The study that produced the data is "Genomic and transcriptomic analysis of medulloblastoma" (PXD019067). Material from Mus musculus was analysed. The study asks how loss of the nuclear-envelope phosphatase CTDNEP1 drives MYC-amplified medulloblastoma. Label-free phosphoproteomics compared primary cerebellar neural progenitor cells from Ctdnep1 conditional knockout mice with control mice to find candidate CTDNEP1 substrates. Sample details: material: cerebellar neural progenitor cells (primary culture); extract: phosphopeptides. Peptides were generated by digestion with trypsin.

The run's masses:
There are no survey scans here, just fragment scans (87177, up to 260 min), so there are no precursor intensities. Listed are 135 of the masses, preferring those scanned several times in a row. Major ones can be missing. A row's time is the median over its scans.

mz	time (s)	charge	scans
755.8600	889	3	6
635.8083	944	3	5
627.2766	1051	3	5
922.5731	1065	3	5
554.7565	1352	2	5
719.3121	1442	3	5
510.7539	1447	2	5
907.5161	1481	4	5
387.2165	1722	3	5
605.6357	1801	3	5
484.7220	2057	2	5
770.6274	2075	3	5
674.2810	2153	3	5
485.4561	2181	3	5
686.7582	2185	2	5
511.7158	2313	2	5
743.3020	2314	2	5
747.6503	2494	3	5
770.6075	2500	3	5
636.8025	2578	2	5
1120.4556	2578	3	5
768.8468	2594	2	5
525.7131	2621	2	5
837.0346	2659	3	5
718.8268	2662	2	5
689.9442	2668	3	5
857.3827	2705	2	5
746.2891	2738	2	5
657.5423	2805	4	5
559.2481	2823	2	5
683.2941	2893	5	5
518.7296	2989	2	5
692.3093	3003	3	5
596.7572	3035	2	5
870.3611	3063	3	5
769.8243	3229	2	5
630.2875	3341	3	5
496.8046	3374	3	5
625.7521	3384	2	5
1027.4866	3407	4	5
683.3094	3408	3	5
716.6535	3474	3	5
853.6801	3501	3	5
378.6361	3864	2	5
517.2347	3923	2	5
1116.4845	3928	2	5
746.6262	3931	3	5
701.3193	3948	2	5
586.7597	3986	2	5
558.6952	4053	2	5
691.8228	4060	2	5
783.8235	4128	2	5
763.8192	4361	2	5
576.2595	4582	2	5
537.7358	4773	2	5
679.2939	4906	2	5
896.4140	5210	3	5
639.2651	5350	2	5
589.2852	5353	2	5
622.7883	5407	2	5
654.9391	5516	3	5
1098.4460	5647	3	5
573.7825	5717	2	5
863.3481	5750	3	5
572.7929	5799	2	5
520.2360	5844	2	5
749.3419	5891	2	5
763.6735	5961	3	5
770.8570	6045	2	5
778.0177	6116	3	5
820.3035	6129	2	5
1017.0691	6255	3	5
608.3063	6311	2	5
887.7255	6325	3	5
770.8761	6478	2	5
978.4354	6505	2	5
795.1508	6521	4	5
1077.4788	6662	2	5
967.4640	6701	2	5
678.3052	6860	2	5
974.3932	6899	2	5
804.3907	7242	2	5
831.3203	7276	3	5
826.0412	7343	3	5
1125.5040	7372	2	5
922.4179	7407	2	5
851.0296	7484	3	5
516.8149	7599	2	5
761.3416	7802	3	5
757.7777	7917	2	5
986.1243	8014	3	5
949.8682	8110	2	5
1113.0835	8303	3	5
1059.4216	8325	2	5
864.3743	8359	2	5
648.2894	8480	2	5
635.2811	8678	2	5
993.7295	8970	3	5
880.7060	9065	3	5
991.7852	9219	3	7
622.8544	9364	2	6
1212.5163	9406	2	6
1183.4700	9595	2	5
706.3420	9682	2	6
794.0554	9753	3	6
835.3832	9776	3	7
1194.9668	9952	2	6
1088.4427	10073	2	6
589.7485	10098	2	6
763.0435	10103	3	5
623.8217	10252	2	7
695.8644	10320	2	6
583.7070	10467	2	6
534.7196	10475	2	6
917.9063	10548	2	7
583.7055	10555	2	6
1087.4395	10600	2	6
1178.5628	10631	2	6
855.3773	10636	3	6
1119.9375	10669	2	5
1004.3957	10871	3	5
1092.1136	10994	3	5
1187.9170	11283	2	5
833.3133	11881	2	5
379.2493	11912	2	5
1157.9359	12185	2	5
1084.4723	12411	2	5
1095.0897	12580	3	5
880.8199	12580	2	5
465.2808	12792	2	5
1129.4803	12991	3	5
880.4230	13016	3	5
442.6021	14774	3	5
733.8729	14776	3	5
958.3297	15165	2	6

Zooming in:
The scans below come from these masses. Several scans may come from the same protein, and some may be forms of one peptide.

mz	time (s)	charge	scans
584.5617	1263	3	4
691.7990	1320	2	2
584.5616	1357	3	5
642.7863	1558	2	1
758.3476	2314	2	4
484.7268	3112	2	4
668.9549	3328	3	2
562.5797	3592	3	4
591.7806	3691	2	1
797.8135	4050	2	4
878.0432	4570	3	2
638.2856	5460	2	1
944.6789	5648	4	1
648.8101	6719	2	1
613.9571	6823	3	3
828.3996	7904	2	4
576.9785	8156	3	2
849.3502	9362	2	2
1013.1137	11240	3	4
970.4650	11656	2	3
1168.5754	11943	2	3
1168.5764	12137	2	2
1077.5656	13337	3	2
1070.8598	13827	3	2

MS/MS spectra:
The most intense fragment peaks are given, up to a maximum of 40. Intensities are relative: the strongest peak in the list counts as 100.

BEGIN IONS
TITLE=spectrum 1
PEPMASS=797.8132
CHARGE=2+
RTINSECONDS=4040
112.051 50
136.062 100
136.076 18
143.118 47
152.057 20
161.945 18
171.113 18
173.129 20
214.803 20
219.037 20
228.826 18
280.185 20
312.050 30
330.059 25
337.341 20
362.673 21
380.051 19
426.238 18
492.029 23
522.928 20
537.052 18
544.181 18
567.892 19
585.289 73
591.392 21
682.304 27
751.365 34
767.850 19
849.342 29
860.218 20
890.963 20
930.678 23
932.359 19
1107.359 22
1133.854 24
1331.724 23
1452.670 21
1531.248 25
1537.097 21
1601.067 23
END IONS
Candidate sequences:
* GLDDSEEPS[Phospho]PPEDK, probability 60%
* something unlisted, probability 40%
Source protein: Serine/threonine-protein kinase D3 (Prkd3, Q8K1Y2), if the peptide is right
Assigned peaks: a2 143.118, b2 171.113, y5 585.289, y7-H3PO4 751.365, y7 849.342

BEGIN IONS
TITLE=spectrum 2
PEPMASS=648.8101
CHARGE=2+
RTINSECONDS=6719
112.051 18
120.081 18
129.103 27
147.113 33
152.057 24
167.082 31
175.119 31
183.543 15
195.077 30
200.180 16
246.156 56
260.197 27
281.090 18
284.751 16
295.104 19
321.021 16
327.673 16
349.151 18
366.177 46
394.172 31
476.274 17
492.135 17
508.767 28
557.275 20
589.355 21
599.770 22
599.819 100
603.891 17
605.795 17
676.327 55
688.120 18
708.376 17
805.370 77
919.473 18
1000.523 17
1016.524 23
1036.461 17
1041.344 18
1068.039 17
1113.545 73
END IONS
Candidate sequences:
* LS[Phospho]PENSITDLK, probability 99%
Source protein: Centrosomal protein kizuna (Kiz, Q3UXL4)
Assigned peaks: y1-H2O 129.103, y1 147.113, y2 260.197, b2 281.090, y4 476.274, y9 2+ 508.767, y5 589.355, precursor-H3PO4 2+ 599.819, y8 919.473, y9 1016.524

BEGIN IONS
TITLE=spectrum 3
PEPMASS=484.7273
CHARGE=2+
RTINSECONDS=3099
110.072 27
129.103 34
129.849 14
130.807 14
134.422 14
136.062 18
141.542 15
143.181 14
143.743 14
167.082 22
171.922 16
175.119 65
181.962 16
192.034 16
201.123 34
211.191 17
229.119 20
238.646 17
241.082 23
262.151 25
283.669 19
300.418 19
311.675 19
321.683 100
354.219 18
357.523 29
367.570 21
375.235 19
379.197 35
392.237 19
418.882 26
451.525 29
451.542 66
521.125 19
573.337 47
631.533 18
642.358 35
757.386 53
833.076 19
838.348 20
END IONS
Candidate sequences:
* LDS[Phospho]PTLSR, probability 99%
Source protein: Sodium/hydrogen exchanger 1 (Slc9a1, Q61165)
Assigned peaks: y1 175.119, a2 201.123, b2 229.119, y4 2+ 238.646, y2 262.151, y6-H3PO4 2+ 321.683, y3 375.235, y7-H3PO4 2+ 379.197, y5 573.337, y6-H3PO4 642.358, y7-H3PO4 757.386

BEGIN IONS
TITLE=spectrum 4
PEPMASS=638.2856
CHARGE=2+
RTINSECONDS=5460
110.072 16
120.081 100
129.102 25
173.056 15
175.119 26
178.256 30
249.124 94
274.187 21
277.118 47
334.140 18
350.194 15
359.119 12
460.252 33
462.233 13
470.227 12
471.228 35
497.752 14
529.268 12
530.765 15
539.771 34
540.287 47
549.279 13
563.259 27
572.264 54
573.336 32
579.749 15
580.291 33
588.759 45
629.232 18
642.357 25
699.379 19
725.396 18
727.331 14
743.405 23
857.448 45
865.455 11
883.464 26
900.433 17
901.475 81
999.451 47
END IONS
Candidate sequences:
* FEGTTS[Phospho]LGEVR, probability 95%
Source protein: Vacuolar protein sorting-associated protein 26B (Vps26b, Q8C0E2)
Assigned peaks: immonium F 120.081, y1 175.119, a2 249.124, y2 274.187, b2 277.118, b3 334.140, y4 460.252, y5 573.336, y6-H3PO4 642.357, y7-H3PO4 743.405, y9-H3PO4 901.475, y9 999.451

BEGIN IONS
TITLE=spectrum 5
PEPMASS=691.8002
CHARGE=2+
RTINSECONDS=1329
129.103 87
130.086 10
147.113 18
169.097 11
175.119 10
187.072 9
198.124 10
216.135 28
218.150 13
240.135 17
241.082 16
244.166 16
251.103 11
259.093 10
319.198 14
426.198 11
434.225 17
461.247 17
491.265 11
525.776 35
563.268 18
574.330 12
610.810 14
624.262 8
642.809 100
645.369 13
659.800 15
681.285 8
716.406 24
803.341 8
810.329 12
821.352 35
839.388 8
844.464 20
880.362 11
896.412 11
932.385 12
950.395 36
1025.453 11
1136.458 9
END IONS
Candidate sequences:
* SM[Oxidation]S[Phospho]HQAAIASQR, probability 80%
* S[Phospho]M[Oxidation]SHQAAIASQR, probability 20%
Source protein: Vacuolar protein sorting-associated protein 26B (Vps26b, Q8C0E2)
Assigned peaks (top candidate): y1 175.119, y4 461.247, y9 2+ 491.265, y10-H3PO4 2+ 525.776, y5 574.330, precursor-H3PO4 2+ 642.809, y6 645.369, precursor-CH4SO 2+ 659.800, y7 716.406, y8 844.464

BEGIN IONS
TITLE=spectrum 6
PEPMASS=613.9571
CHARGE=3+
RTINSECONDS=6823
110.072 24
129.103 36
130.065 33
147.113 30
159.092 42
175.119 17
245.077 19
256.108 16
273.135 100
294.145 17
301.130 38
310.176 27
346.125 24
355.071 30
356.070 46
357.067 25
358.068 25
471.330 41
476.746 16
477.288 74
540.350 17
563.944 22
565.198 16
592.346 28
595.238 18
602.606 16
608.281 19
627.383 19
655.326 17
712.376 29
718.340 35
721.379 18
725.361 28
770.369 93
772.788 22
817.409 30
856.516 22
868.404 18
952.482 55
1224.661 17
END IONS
Candidate sequences:
* NWTEDIEGGISS[Phospho]PVKK, probability 85%
* something unlisted, probability 15%
Source protein: Nuclear factor 1 C-type (Nfic, P70255)
Assigned peaks: y1-H2O 129.103, y1 147.113, immonium W 159.092, internal ED 245.077, a2 273.135, b2 301.130, internal TED 346.125, y4 471.330, y9 2+ 476.746, y5-H3PO4 540.350, precursor-NH3 3+ 608.281, y6-H3PO4 627.383, y12 2+ 655.326, y14-H3PO4 2+ 721.379, y6 725.361, y14 2+ 770.369, y9 952.482

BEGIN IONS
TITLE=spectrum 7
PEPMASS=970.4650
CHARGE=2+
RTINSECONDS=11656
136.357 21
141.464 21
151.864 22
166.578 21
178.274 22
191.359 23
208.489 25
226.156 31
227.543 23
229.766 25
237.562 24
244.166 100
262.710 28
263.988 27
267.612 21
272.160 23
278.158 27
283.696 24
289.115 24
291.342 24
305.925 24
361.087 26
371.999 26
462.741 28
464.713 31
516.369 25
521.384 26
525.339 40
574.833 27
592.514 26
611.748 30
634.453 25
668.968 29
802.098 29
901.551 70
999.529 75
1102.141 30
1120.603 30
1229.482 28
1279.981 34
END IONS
Candidate sequences:
* ALSSGGS[Phospho]ITSPPLS[Phospho]PALPK, probability 25%
* ALSS[Phospho]GGSITSPPLS[Phospho]PALPK, probability 15%
* ALSSGGSITS[Phospho]PPLS[Phospho]PALPK, probability 15%
* something unlisted, probability 45%
Source protein: GRB10-interacting GYF protein 2 (Gigyf2, Q6Y7W8), if the peptide is right
Assigned peaks (top candidate): y2-H2O 226.156, y2 244.166, b3 272.160, internal SSGG 289.115, y5 525.339, y9-H3PO4 901.551, y9 999.529

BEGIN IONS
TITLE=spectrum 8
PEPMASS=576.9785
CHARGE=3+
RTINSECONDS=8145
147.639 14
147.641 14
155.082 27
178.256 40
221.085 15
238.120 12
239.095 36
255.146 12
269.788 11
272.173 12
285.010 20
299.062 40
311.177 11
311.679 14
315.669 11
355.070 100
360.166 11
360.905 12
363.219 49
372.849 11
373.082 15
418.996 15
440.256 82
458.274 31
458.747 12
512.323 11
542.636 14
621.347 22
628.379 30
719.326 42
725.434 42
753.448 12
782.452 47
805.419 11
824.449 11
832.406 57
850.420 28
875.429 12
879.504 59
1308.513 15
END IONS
Candidate sequences:
* RLS[Phospho]NVSLPGPGLSVPR, probability 85%
* something unlisted, probability 15%
Source protein: Serine/threonine-protein kinase D3 (Prkd3, Q8K1Y2)
Assigned peaks: internal PG 155.082, y2-NH3 255.146, y2 272.173, b6-H2O 2+ 360.166, y7 2+ 363.219, y9 2+ 440.256, y4 458.274, y6 628.379, b6-H2O 719.326, y7 725.434, y8 782.452, b7-H2O 832.406, b7 850.420, y9 879.504

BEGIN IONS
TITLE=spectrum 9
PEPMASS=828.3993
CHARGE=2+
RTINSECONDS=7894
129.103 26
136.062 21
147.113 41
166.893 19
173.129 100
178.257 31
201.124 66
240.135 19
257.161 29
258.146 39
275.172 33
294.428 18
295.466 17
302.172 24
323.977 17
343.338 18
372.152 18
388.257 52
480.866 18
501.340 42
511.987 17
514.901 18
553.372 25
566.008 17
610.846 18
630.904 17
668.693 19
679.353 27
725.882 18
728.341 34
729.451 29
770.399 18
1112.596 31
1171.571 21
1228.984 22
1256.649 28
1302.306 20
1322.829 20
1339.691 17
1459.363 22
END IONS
Candidate sequences:
* SLTGSGS[Phospho]QEDLLLQK, probability 85%
* SLTGS[Phospho]GSQEDLLLQK, probability 15%
Source protein: CDK5 regulatory subunit-associated protein 2 (Cdk5rap2, Q8K389)
Assigned peaks (top candidate): y1-H2O 129.103, y1 147.113, a2 173.129, b2 201.124, y2-H2O 257.161, y2-NH3 258.146, y2 275.172, b3 302.172, y3 388.257, y4 501.340, y13-H3PO4 2+ 679.353, y13 2+ 728.341, y6 729.451, y10-H3PO4 1112.596, y12-H3PO4 1256.649

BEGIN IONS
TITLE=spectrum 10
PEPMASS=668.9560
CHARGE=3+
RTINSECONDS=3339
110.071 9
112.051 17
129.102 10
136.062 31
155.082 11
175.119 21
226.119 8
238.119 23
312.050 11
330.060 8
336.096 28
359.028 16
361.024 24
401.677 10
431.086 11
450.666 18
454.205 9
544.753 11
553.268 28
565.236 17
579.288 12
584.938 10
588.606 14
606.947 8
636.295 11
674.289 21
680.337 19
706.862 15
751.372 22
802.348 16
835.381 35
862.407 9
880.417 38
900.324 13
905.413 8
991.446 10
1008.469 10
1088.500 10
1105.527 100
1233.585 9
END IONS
Candidate sequences:
* PGT[Phospho]PSDHQPQEATQFER, probability 99%
Source protein: GRB10-interacting GYF protein 2 (Gigyf2, Q6Y7W8)
Assigned peaks: immonium H 110.071, b2 155.082, y1 175.119, y3 2+ 226.119, b3-H3PO4 238.119, b3 336.096, b8-H3PO4 2+ 401.677, b8 2+ 450.666, y9-NH3 2+ 544.753, y9 2+ 553.268, internal PSDHQ 565.236, y4 579.288, precursor-H3PO4 3+ 636.295, b7-H3PO4 674.289, y5 680.337, y6 751.372, b8-H3PO4 802.348, y14 2+ 835.381, y7-H2O 862.407, y7 880.417, b8 900.324, y16-H3PO4 2+ 905.413, y8-NH3 991.446, y8 1008.469, y9-NH3 1088.500, y9 1105.527, y10 1233.585

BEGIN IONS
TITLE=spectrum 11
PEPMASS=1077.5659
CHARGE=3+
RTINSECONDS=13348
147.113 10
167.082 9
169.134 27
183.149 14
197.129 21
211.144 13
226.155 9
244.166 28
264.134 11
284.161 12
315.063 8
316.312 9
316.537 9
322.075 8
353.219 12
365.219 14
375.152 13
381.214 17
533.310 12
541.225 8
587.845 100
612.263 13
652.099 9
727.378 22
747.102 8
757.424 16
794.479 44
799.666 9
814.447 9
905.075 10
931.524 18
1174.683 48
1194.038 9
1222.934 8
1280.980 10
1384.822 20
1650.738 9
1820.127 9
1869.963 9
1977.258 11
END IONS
Candidate sequences:
* SADTPSAPS[Phospho]PPPTPAPVPVPLPPSVPAPVSVPK, probability 30%
* SADTPSAPSPPPT[Phospho]PAPVPVPLPPSVPAPVSVPK, probability 15%
* SADTPS[Phospho]APSPPPTPAPVPVPLPPSVPAPVSVPK, probability 10%
* something unlisted, probability 45%
Source protein: Epidermal growth factor receptor kinase substrate 8 (Eps8, Q08509), if the peptide is right
Assigned peaks (top candidate): y1 147.113, internal PV-CO 169.134, internal PL-CO 183.149, internal PV 197.129, internal PL 211.144, y2-H2O 226.155, y2 244.166, internal PSV 284.161, internal PAPV 365.219, b4 375.152, internal PPSV 381.214, b6-H2O 541.225, y12 2+ 587.845, b7-H2O 612.263, y8 794.479, y12 1174.683, y14 1384.822, b17 1650.738

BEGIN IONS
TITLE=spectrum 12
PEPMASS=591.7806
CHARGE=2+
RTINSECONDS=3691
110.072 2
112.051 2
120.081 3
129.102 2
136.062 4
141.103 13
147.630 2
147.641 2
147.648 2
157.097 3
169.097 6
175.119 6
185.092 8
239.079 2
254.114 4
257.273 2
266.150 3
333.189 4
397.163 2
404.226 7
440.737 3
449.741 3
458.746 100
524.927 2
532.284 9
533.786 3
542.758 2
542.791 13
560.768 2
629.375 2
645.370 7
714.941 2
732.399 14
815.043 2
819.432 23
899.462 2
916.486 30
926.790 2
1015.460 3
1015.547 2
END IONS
Candidate sequences:
* S[Phospho]VPSSLQASAR, probability 99%
Source protein: U7 snRNA-associated Sm-like protein LSm11 (Lsm11, Q8BUV6)
Assigned peaks: internal PS-CO 157.097, b2-H3PO4 169.097, y1 175.119, internal PS 185.092, a2 239.079, b3-H3PO4 266.150, y3 333.189, y4 404.226, y9-H2O 2+ 449.741, y9 2+ 458.746, y5 532.284, precursor-H3PO4 2+ 542.791, y6 645.370, y7 732.399, y8 819.432, y9-NH3 899.462, y9 916.486, y10 1015.547

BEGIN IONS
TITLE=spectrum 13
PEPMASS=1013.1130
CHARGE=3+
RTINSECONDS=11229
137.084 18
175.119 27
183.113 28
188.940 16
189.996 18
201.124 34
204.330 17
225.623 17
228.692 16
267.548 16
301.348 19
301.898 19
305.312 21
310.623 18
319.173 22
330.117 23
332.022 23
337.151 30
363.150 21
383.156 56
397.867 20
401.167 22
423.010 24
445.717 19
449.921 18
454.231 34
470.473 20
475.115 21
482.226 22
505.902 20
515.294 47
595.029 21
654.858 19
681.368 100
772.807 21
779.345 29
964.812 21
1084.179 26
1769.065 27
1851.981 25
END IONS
Candidate sequences:
* EVGDVIALSDIS[Phospho]PSGAADHSQEPS[Phospho]PVGSR, probability 30%
* EVGDVIALSDISPSGAADHS[Phospho]QEPS[Phospho]PVGSR, probability 15%
* EVGDVIALS[Phospho]DISPSGAADHSQEPS[Phospho]PVGSR, probability 10%
* EVGDVIALSDISPS[Phospho]GAADHSQEPS[Phospho]PVGSR, probability 5%
* something unlisted, probability 40%
Source protein: Protein Aster-A (Gramd1a, Q8VEF1), if the peptide is right
Assigned peaks (top candidate): y1 175.119, a2 201.124, y3 319.173, b4-H2O 383.156, b4 401.167, b5-H2O 482.226, y5 515.294, y7-H3PO4 681.368, y7 779.345

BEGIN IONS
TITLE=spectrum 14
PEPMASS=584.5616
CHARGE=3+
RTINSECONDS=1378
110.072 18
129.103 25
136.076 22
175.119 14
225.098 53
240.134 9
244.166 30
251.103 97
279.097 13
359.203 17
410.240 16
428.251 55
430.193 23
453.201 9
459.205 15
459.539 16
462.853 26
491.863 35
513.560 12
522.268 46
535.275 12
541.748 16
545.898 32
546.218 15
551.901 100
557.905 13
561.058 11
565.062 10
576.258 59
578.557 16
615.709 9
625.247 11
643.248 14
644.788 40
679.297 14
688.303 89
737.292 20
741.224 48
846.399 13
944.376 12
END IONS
Candidate sequences:
* DYSHS[Phospho]SSRDDYPSR, probability 95%
Source protein: RNA binding motif protein, X-linked-like-1 (Rbmxl1, Q91VM5)
Assigned peaks: immonium H 110.072, immonium Y 136.076, y1 175.119, internal SH 225.098, a2 251.103, b2 279.097, y3 359.203, y11 3+ 462.853, y12 3+ 491.863, y4 522.268, y9 2+ 541.748, y13 3+ 546.218, precursor-H3PO4 3+ 551.901, y10-H3PO4 2+ 576.258, precursor-H2O 3+ 578.557, b10 2+ 615.709, y10 2+ 625.247, y11-H3PO4 2+ 644.788, y12-H3PO4 2+ 688.303, y12 2+ 737.292

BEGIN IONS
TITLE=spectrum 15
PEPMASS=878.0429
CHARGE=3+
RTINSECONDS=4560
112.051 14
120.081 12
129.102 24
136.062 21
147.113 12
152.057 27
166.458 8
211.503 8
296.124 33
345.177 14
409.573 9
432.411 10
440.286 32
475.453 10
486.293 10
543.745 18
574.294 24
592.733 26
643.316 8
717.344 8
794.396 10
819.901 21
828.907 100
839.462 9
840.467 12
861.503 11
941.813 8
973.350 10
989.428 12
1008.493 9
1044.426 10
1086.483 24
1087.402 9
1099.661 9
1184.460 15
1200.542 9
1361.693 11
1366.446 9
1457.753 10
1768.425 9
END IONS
Candidate sequences:
* SKEPSSPGTDDVFTPGSSDS[Phospho]PSSQR, probability 85%
* something unlisted, probability 15%
Source protein: Sodium/hydrogen exchanger 1 (Slc9a1, Q61165)
Assigned peaks: immonium F 120.081, b3 345.177, y11-H3PO4 2+ 543.745, y5 574.294, y11 2+ 592.733, y6-H3PO4 643.316, y14-H3PO4 2+ 717.344, y10-H3PO4 989.428, y11-H3PO4 1086.483, y10 1087.402, y11 1184.460, b12 1200.542

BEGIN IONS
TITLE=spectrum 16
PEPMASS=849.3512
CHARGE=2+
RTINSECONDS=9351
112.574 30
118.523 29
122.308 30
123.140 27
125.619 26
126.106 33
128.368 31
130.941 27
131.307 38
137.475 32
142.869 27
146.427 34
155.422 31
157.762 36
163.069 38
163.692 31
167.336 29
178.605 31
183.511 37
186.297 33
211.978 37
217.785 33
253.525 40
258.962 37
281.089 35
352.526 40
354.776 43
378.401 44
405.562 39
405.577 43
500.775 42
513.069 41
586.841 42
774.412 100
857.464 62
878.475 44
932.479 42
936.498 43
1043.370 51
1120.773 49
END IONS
Candidate sequences:
* LS[Phospho]NGS[Phospho]FSAPSLTNSR, probability 55%
* something unlisted, probability 45%
Source protein: Serine/threonine-protein kinase D3 (Prkd3, Q8K1Y2), if the peptide is right
Assigned peaks: b2 281.089, y7 774.412, y9 932.479

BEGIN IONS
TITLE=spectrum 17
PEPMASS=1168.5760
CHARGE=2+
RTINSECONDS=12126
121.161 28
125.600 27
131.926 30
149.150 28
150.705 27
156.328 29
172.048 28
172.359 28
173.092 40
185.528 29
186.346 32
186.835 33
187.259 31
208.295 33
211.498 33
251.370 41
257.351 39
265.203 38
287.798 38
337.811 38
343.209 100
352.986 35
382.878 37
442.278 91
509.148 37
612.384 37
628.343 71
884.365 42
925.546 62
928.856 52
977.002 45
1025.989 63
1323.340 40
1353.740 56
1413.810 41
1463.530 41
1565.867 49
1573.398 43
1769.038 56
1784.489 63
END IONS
Candidate sequences:
* TALPTSGS[Phospho]STGELELLAGEVPAR, probability 30%
* TALPTS[Phospho]GSSTGELELLAGEVPAR, probability 25%
* TALPTSGSS[Phospho]TGELELLAGEVPAR, probability 20%
* TALPTSGSST[Phospho]GELELLAGEVPAR, probability 10%
* something unlisted, probability 15%
Source protein: Epsin-1 (Epn1, Q80VP1), if the peptide is right
Assigned peaks (top candidate): b2 173.092, y3 343.209, y4 442.278, y6 628.343, y9 925.546, y20-H3PO4 2+ 977.002, y20 2+ 1025.989, y13 1353.740

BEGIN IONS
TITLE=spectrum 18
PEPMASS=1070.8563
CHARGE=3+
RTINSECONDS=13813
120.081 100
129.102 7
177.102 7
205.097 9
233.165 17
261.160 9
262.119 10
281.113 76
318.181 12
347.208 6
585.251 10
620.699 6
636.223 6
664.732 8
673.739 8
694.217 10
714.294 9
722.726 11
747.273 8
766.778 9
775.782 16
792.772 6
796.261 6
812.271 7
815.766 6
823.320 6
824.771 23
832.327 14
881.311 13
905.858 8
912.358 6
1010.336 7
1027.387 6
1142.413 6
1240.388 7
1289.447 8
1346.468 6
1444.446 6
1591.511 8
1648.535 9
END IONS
Candidate sequences: no confident match

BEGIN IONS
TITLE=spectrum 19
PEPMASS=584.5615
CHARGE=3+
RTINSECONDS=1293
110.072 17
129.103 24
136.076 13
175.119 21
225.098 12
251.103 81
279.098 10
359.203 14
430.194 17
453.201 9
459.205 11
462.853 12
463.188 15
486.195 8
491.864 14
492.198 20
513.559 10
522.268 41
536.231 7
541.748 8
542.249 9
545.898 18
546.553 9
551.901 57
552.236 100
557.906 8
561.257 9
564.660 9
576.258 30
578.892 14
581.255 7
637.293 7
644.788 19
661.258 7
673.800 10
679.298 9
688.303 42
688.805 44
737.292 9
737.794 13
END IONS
The same precursor as scan 14. The peaks in common include that scan's b2, y1, y3, y4, y9 2+, y11 3+, y12 2+ and y12 3+.
Candidate sequences:
* DYSHS[Phospho]SSRDDYPSR, probability 90%
Source protein: RNA binding motif protein, X-linked-like-1 (Rbmxl1, Q91VM5)
Assigned peaks: immonium H 110.072, immonium Y 136.076, y1 175.119, internal SH 225.098, a2 251.103, b2 279.098, y3 359.203, y11 3+ 462.853, y11 3+ isotope 463.188, y12 3+ 491.864, y12 3+ isotope 492.198, y4 522.268, y9 2+ 541.748, y9 2+ isotope 542.249, precursor-H3PO4 3+ 551.901, precursor-H3PO4 3+ isotope 552.236, y10-H3PO4 2+ 576.258, y5 637.293, y11-H3PO4 2+ 644.788, y12-H3PO4 2+ 688.303, y12-H3PO4 2+ isotope 688.805, y12 2+ 737.292, y12 2+ isotope 737.794

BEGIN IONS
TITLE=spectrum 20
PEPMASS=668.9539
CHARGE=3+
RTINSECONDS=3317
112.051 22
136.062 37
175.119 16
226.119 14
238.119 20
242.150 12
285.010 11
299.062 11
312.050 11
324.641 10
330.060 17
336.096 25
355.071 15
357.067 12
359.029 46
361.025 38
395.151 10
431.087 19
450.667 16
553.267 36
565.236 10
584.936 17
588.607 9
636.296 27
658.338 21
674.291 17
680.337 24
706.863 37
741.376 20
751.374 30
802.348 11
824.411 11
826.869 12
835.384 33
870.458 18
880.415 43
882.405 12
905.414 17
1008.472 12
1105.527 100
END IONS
Same precursor as scan 10 and at about the same time. Shared peaks include that scan's y3 2+, y5, y6, y7, y8, y9, y9 2+ and y14 2+.
Candidate sequences:
* PGT[Phospho]PSDHQPQEATQFER, probability 99%
Source protein: GRB10-interacting GYF protein 2 (Gigyf2, Q6Y7W8)
Assigned peaks: y1 175.119, y3 2+ 226.119, b3-H3PO4 238.119, b3 336.096, b8 2+ 450.667, y9 2+ 553.267, internal PSDHQ 565.236, precursor-H3PO4 3+ 636.296, b7-H3PO4 674.291, y5 680.337, y6 751.374, b8-H3PO4 802.348, y14-NH3 2+ 826.869, y14 2+ 835.384, y7 880.415, y16-H3PO4 2+ 905.414, y8 1008.472, y9 1105.527

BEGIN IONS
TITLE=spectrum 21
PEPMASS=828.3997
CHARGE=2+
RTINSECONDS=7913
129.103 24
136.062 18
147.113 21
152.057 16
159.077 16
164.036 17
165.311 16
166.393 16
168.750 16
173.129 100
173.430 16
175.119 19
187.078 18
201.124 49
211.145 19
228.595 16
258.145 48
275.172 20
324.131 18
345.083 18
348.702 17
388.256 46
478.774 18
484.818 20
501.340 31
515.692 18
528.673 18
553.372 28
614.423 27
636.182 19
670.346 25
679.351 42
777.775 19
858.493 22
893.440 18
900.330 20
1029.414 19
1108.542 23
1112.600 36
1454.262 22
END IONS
The same precursor as scan 9 and at about the same time. The peaks in common include scan 9's b2, y1, y2, y3 and y4.
Candidate sequences:
* SLTGSGS[Phospho]QEDLLLQK, probability 85%
* SLTGS[Phospho]GSQEDLLLQK, probability 10%
Source protein: CDK5 regulatory subunit-associated protein 2 (Cdk5rap2, Q8K389)
Assigned peaks (top candidate): y1-H2O 129.103, y1 147.113, internal TG 159.077, a2 173.129, b2 201.124, y2-NH3 258.145, y2 275.172, y3 388.256, y4 501.340, y5 614.423, y13-H3PO4 2+ 679.351, y7 858.493, y10-H3PO4 1112.600

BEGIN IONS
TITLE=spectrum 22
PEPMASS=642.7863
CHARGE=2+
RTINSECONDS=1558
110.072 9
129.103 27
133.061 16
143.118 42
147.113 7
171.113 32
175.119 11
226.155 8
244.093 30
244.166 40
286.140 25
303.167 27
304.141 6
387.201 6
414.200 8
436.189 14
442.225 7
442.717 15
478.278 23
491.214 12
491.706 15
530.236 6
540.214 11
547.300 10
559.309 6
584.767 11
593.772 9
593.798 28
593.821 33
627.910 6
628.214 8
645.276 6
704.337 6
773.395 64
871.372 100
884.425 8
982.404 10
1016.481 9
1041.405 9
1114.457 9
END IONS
Candidate sequences:
* GLDQPES[Phospho]PHPK, probability 99%
Source protein: General transcription factor 3C polypeptide 2 (Gtf3c2, Q8BL74)
Assigned peaks: immonium H 110.072, y1-H2O 129.103, a2 143.118, y1 147.113, b2 171.113, y2-H2O 226.155, internal DQ 244.093, y2 244.166, b3 286.140, y7-H3PO4 2+ 387.201, b4 414.200, y7 2+ 436.189, y4 478.278, y8-H2O 2+ 491.214, y8-NH3 2+ 491.706, y5-H3PO4 547.300, precursor-H3PO4 2+ 593.798, internal PES[Phospho]PH 628.214, y5 645.276, y7-H3PO4 773.395, y7 871.372, y8-NH3 982.404, y9-H3PO4 1016.481, b9 1041.405, y9 1114.457

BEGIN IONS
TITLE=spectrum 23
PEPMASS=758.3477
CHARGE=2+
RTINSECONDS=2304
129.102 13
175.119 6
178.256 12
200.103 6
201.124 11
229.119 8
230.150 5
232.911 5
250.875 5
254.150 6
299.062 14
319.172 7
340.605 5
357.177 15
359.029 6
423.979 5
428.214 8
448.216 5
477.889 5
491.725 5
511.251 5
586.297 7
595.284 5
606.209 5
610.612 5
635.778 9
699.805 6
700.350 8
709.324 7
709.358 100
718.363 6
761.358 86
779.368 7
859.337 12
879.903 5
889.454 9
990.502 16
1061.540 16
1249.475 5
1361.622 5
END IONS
Candidate sequences:
* VEQATKPS[Phospho]FESGR, probability 99%
Source protein: RNA binding motif protein, X-linked-like-1 (Rbmxl1, Q91VM5) (or a close relative)
Assigned peaks: y1 175.119, internal QA 200.103, a2 201.124, b2 229.119, internal TK 230.150, y3 319.172, b3 357.177, b4 428.214, y4 448.216, b5-H2O 511.251, y5 595.284, y11-NH3 2+ 635.778, y12-H2O 2+ 699.805, precursor-H3PO4 2+ 709.358, y7-H3PO4 761.358, y7 859.337, y8-H3PO4 889.454, y9-H3PO4 990.502, y10-H3PO4 1061.540

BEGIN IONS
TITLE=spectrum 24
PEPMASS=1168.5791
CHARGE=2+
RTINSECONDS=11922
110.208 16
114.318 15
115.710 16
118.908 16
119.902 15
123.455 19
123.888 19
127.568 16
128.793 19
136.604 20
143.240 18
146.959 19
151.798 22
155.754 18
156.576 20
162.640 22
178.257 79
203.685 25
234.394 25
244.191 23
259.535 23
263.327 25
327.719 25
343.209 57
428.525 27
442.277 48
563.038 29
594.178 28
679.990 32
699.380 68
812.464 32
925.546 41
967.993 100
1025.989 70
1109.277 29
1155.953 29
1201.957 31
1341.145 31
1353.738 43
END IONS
Candidate sequences:
* TALPTSGS[Phospho]STGELELLAGEVPAR, probability 30%
* TALPTS[Phospho]GSSTGELELLAGEVPAR, probability 20%
* TALPTSGSS[Phospho]TGELELLAGEVPAR, probability 15%
* TALPT[Phospho]SGSSTGELELLAGEVPAR, probability 10%
* something unlisted, probability 25%
Source protein: Epsin-1 (Epn1, Q80VP1), if the peptide is right
Assigned peaks (top candidate): y3 343.209, y4 442.277, y7 699.380, y8 812.464, y9 925.546, y20 2+ 1025.989, y13 1353.738

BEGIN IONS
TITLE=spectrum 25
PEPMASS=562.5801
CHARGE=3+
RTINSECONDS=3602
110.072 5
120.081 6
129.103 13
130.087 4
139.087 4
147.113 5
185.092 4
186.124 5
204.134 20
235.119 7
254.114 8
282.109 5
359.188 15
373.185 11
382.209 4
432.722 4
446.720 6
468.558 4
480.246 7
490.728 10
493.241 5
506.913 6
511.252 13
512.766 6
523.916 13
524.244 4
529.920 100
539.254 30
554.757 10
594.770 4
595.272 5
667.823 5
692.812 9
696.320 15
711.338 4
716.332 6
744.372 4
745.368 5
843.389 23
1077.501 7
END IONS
Candidate sequences:
* S[Phospho]PSKEPHFTDFEGK, probability 80%
* SPS[Phospho]KEPHFTDFEGK, probability 20%
Source protein: Sodium-coupled neutral amino acid transporter 3 (Slc38a3, Q9DCP2)
Assigned peaks (top candidate): immonium H 110.072, immonium F 120.081, y1-H2O 129.103, y1-NH3 130.087, y1 147.113, internal PS 185.092, y2-H2O 186.124, y2 204.134, internal PH 235.119, b3-H3PO4 254.114, b7-H3PO4 2+ 373.185, b4-H3PO4 382.209, b8-H3PO4 2+ 446.720, y4 480.246, y8 2+ 490.728, y13 3+ 506.913, b5-H3PO4 511.252, precursor-H3PO4 3+ 529.920, y9 2+ 539.254, b10-H3PO4 2+ 554.757, y10-H2O 2+ 594.770, y5 595.272, y11 2+ 667.823, b12-H3PO4 2+ 692.812, y6 696.320, y12 2+ 711.338, b7-H3PO4 745.368, y7 843.389, y9 1077.501

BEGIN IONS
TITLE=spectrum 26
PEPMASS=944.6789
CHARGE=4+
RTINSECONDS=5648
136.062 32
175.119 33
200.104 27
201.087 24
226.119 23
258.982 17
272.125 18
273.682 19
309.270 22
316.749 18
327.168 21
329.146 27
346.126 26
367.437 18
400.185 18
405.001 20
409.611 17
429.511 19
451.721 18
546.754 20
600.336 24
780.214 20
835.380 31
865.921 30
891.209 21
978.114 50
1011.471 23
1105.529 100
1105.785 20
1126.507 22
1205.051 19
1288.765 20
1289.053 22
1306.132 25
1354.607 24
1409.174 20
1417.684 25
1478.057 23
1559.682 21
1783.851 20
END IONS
Candidate sequences:
* AGAEASEEVPQTSLSSARPGT[Phospho]PSDHQPQEATQFER, probability 15%
* AGAEASEEVPQTS[Phospho]LSSARPGTPSDHQPQEATQFER, probability 10%
* AGAEASEEVPQTSLS[Phospho]SARPGTPSDHQPQEATQFER, probability 10%
* AGAEASEEVPQTSLSS[Phospho]ARPGTPSDHQPQEATQFER, probability 10%
* something unlisted, probability 55%
Source protein: GRB10-interacting GYF protein 2 (Gigyf2, Q6Y7W8), if the peptide is right
Assigned peaks (top candidate): y1 175.119, b3 200.104, y3 2+ 226.119, internal AEA 272.125, internal PQT 327.168, b4 329.146, internal SEE 346.126, b5 400.185, y14 2+ 835.380, y26 3+ 978.114, y9 1105.529, y26-H3PO4 2+ 1417.684

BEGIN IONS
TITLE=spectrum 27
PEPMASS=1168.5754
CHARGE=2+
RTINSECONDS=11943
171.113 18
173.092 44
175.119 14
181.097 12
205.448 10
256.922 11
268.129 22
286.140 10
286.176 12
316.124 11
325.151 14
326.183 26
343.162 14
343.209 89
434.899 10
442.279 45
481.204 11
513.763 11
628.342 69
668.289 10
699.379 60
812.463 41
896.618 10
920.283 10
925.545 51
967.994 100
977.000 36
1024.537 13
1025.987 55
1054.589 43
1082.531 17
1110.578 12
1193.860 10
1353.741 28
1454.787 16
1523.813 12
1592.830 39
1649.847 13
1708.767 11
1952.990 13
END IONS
Candidate sequences:
* TALPTSGSS[Phospho]TGELELLAGEVPAR, probability 75%
* TALPTS[Phospho]GSSTGELELLAGEVPAR, probability 10%
* TALPTSGS[Phospho]STGELELLAGEVPAR, probability 10%
Source protein: Epsin-1 (Epn1, Q80VP1)
Assigned peaks (top candidate): b2 173.092, y1 175.119, internal PTS-H2O 268.129, internal PTS 286.140, b3 286.176, y3-NH3 326.183, internal PTSG 343.162, y3 343.209, y4 442.279, y7 699.379, y8 812.463, y9 925.545, y20-H3PO4 2+ 977.000, y20 2+ 1025.987, y10 1054.589, y21 2+ 1082.531, y13 1353.741, y14 1454.787, y15-H3PO4 1523.813, y20-H3PO4 1952.990

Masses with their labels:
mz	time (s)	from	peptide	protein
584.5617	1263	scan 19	DYSHS[Phospho]SSRDDYPSR	Rbmxl1
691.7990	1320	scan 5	SM[Oxidation]S[Phospho]HQAAIASQR (site uncertain)	Vps26b
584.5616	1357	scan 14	DYSHS[Phospho]SSRDDYPSR	Rbmxl1
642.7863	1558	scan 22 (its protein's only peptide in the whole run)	GLDQPES[Phospho]PHPK	Gtf3c2 (rests on one peptide)
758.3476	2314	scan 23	VEQATKPS[Phospho]FESGR	Rbmxl1 (or a close relative)
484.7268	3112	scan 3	LDS[Phospho]PTLSR	Slc9a1
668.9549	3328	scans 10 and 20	PGT[Phospho]PSDHQPQEATQFER	Gigyf2
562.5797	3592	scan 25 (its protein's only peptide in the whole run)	S[Phospho]PSKEPHFTDFEGK (site uncertain)	Slc38a3 (rests on one peptide)
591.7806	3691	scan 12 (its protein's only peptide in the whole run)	S[Phospho]VPSSLQASAR	Lsm11 (rests on one peptide)
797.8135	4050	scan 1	GLDDSEEPS[Phospho]PPEDK (uncertain)	Prkd3, if the peptide is right
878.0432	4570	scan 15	SKEPSSPGTDDVFTPGSSDS[Phospho]PSSQR	Slc9a1
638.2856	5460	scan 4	FEGTTS[Phospho]LGEVR	Vps26b
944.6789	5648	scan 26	AGAEASEEVPQTSLSSARPGT[Phospho]PSDHQPQEATQFER (only a guess)	Gigyf2, if the peptide is right
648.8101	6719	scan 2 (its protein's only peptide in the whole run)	LS[Phospho]PENSITDLK	Kiz (rests on one peptide)
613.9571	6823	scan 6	NWTEDIEGGISS[Phospho]PVKK	Nfic
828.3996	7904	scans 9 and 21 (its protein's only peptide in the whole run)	SLTGSGS[Phospho]QEDLLLQK (site uncertain)	Cdk5rap2 (rests on one peptide)
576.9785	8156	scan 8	RLS[Phospho]NVSLPGPGLSVPR	Prkd3
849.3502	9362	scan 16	LS[Phospho]NGS[Phospho]FSAPSLTNSR (uncertain)	Prkd3, if the peptide is right
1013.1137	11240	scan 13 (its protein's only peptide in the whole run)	EVGDVIALSDIS[Phospho]PSGAADHSQEPS[Phospho]PVGSR (only a guess)	Gramd1a, if the peptide is right (rests on one peptide)
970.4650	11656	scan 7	ALSSGGS[Phospho]ITSPPLS[Phospho]PALPK (only a guess)	Gigyf2, if the peptide is right
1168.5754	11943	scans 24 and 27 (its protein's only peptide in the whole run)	TALPTSGSS[Phospho]TGELELLAGEVPAR (site uncertain)	Epn1 (rests on one peptide)
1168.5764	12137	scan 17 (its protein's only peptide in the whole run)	TALPTSGS[Phospho]STGELELLAGEVPAR (only a guess)	Epn1, if the peptide is right (rests on one peptide)
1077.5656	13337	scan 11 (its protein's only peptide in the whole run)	SADTPSAPS[Phospho]PPPTPAPVPVPLPPSVPAPVSVPK (only a guess)	Eps8, if the peptide is right (rests on one peptide)
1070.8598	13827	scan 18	not assigned	-

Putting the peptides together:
- Scans 3 and 15: 2 peptides of Sodium/hydrogen exchanger 1 (Slc9a1, Q61165). These scans cover residues 695-702 and 771-795 of its 820 residues.
- Scans 4 and 5: 2 peptides of Vacuolar protein sorting-associated protein 26B (Vps26b, Q8C0E2). These scans cover residues 302-324 of its 336 residues.
- Scans 14, 19 and 23: 2 peptides of RNA binding motif protein, X-linked-like-1 (Rbmxl1, Q91VM5). These scans cover residues 81-93 and 242-255 of its 388 residues. 1 of the peptides could also come from a close relative.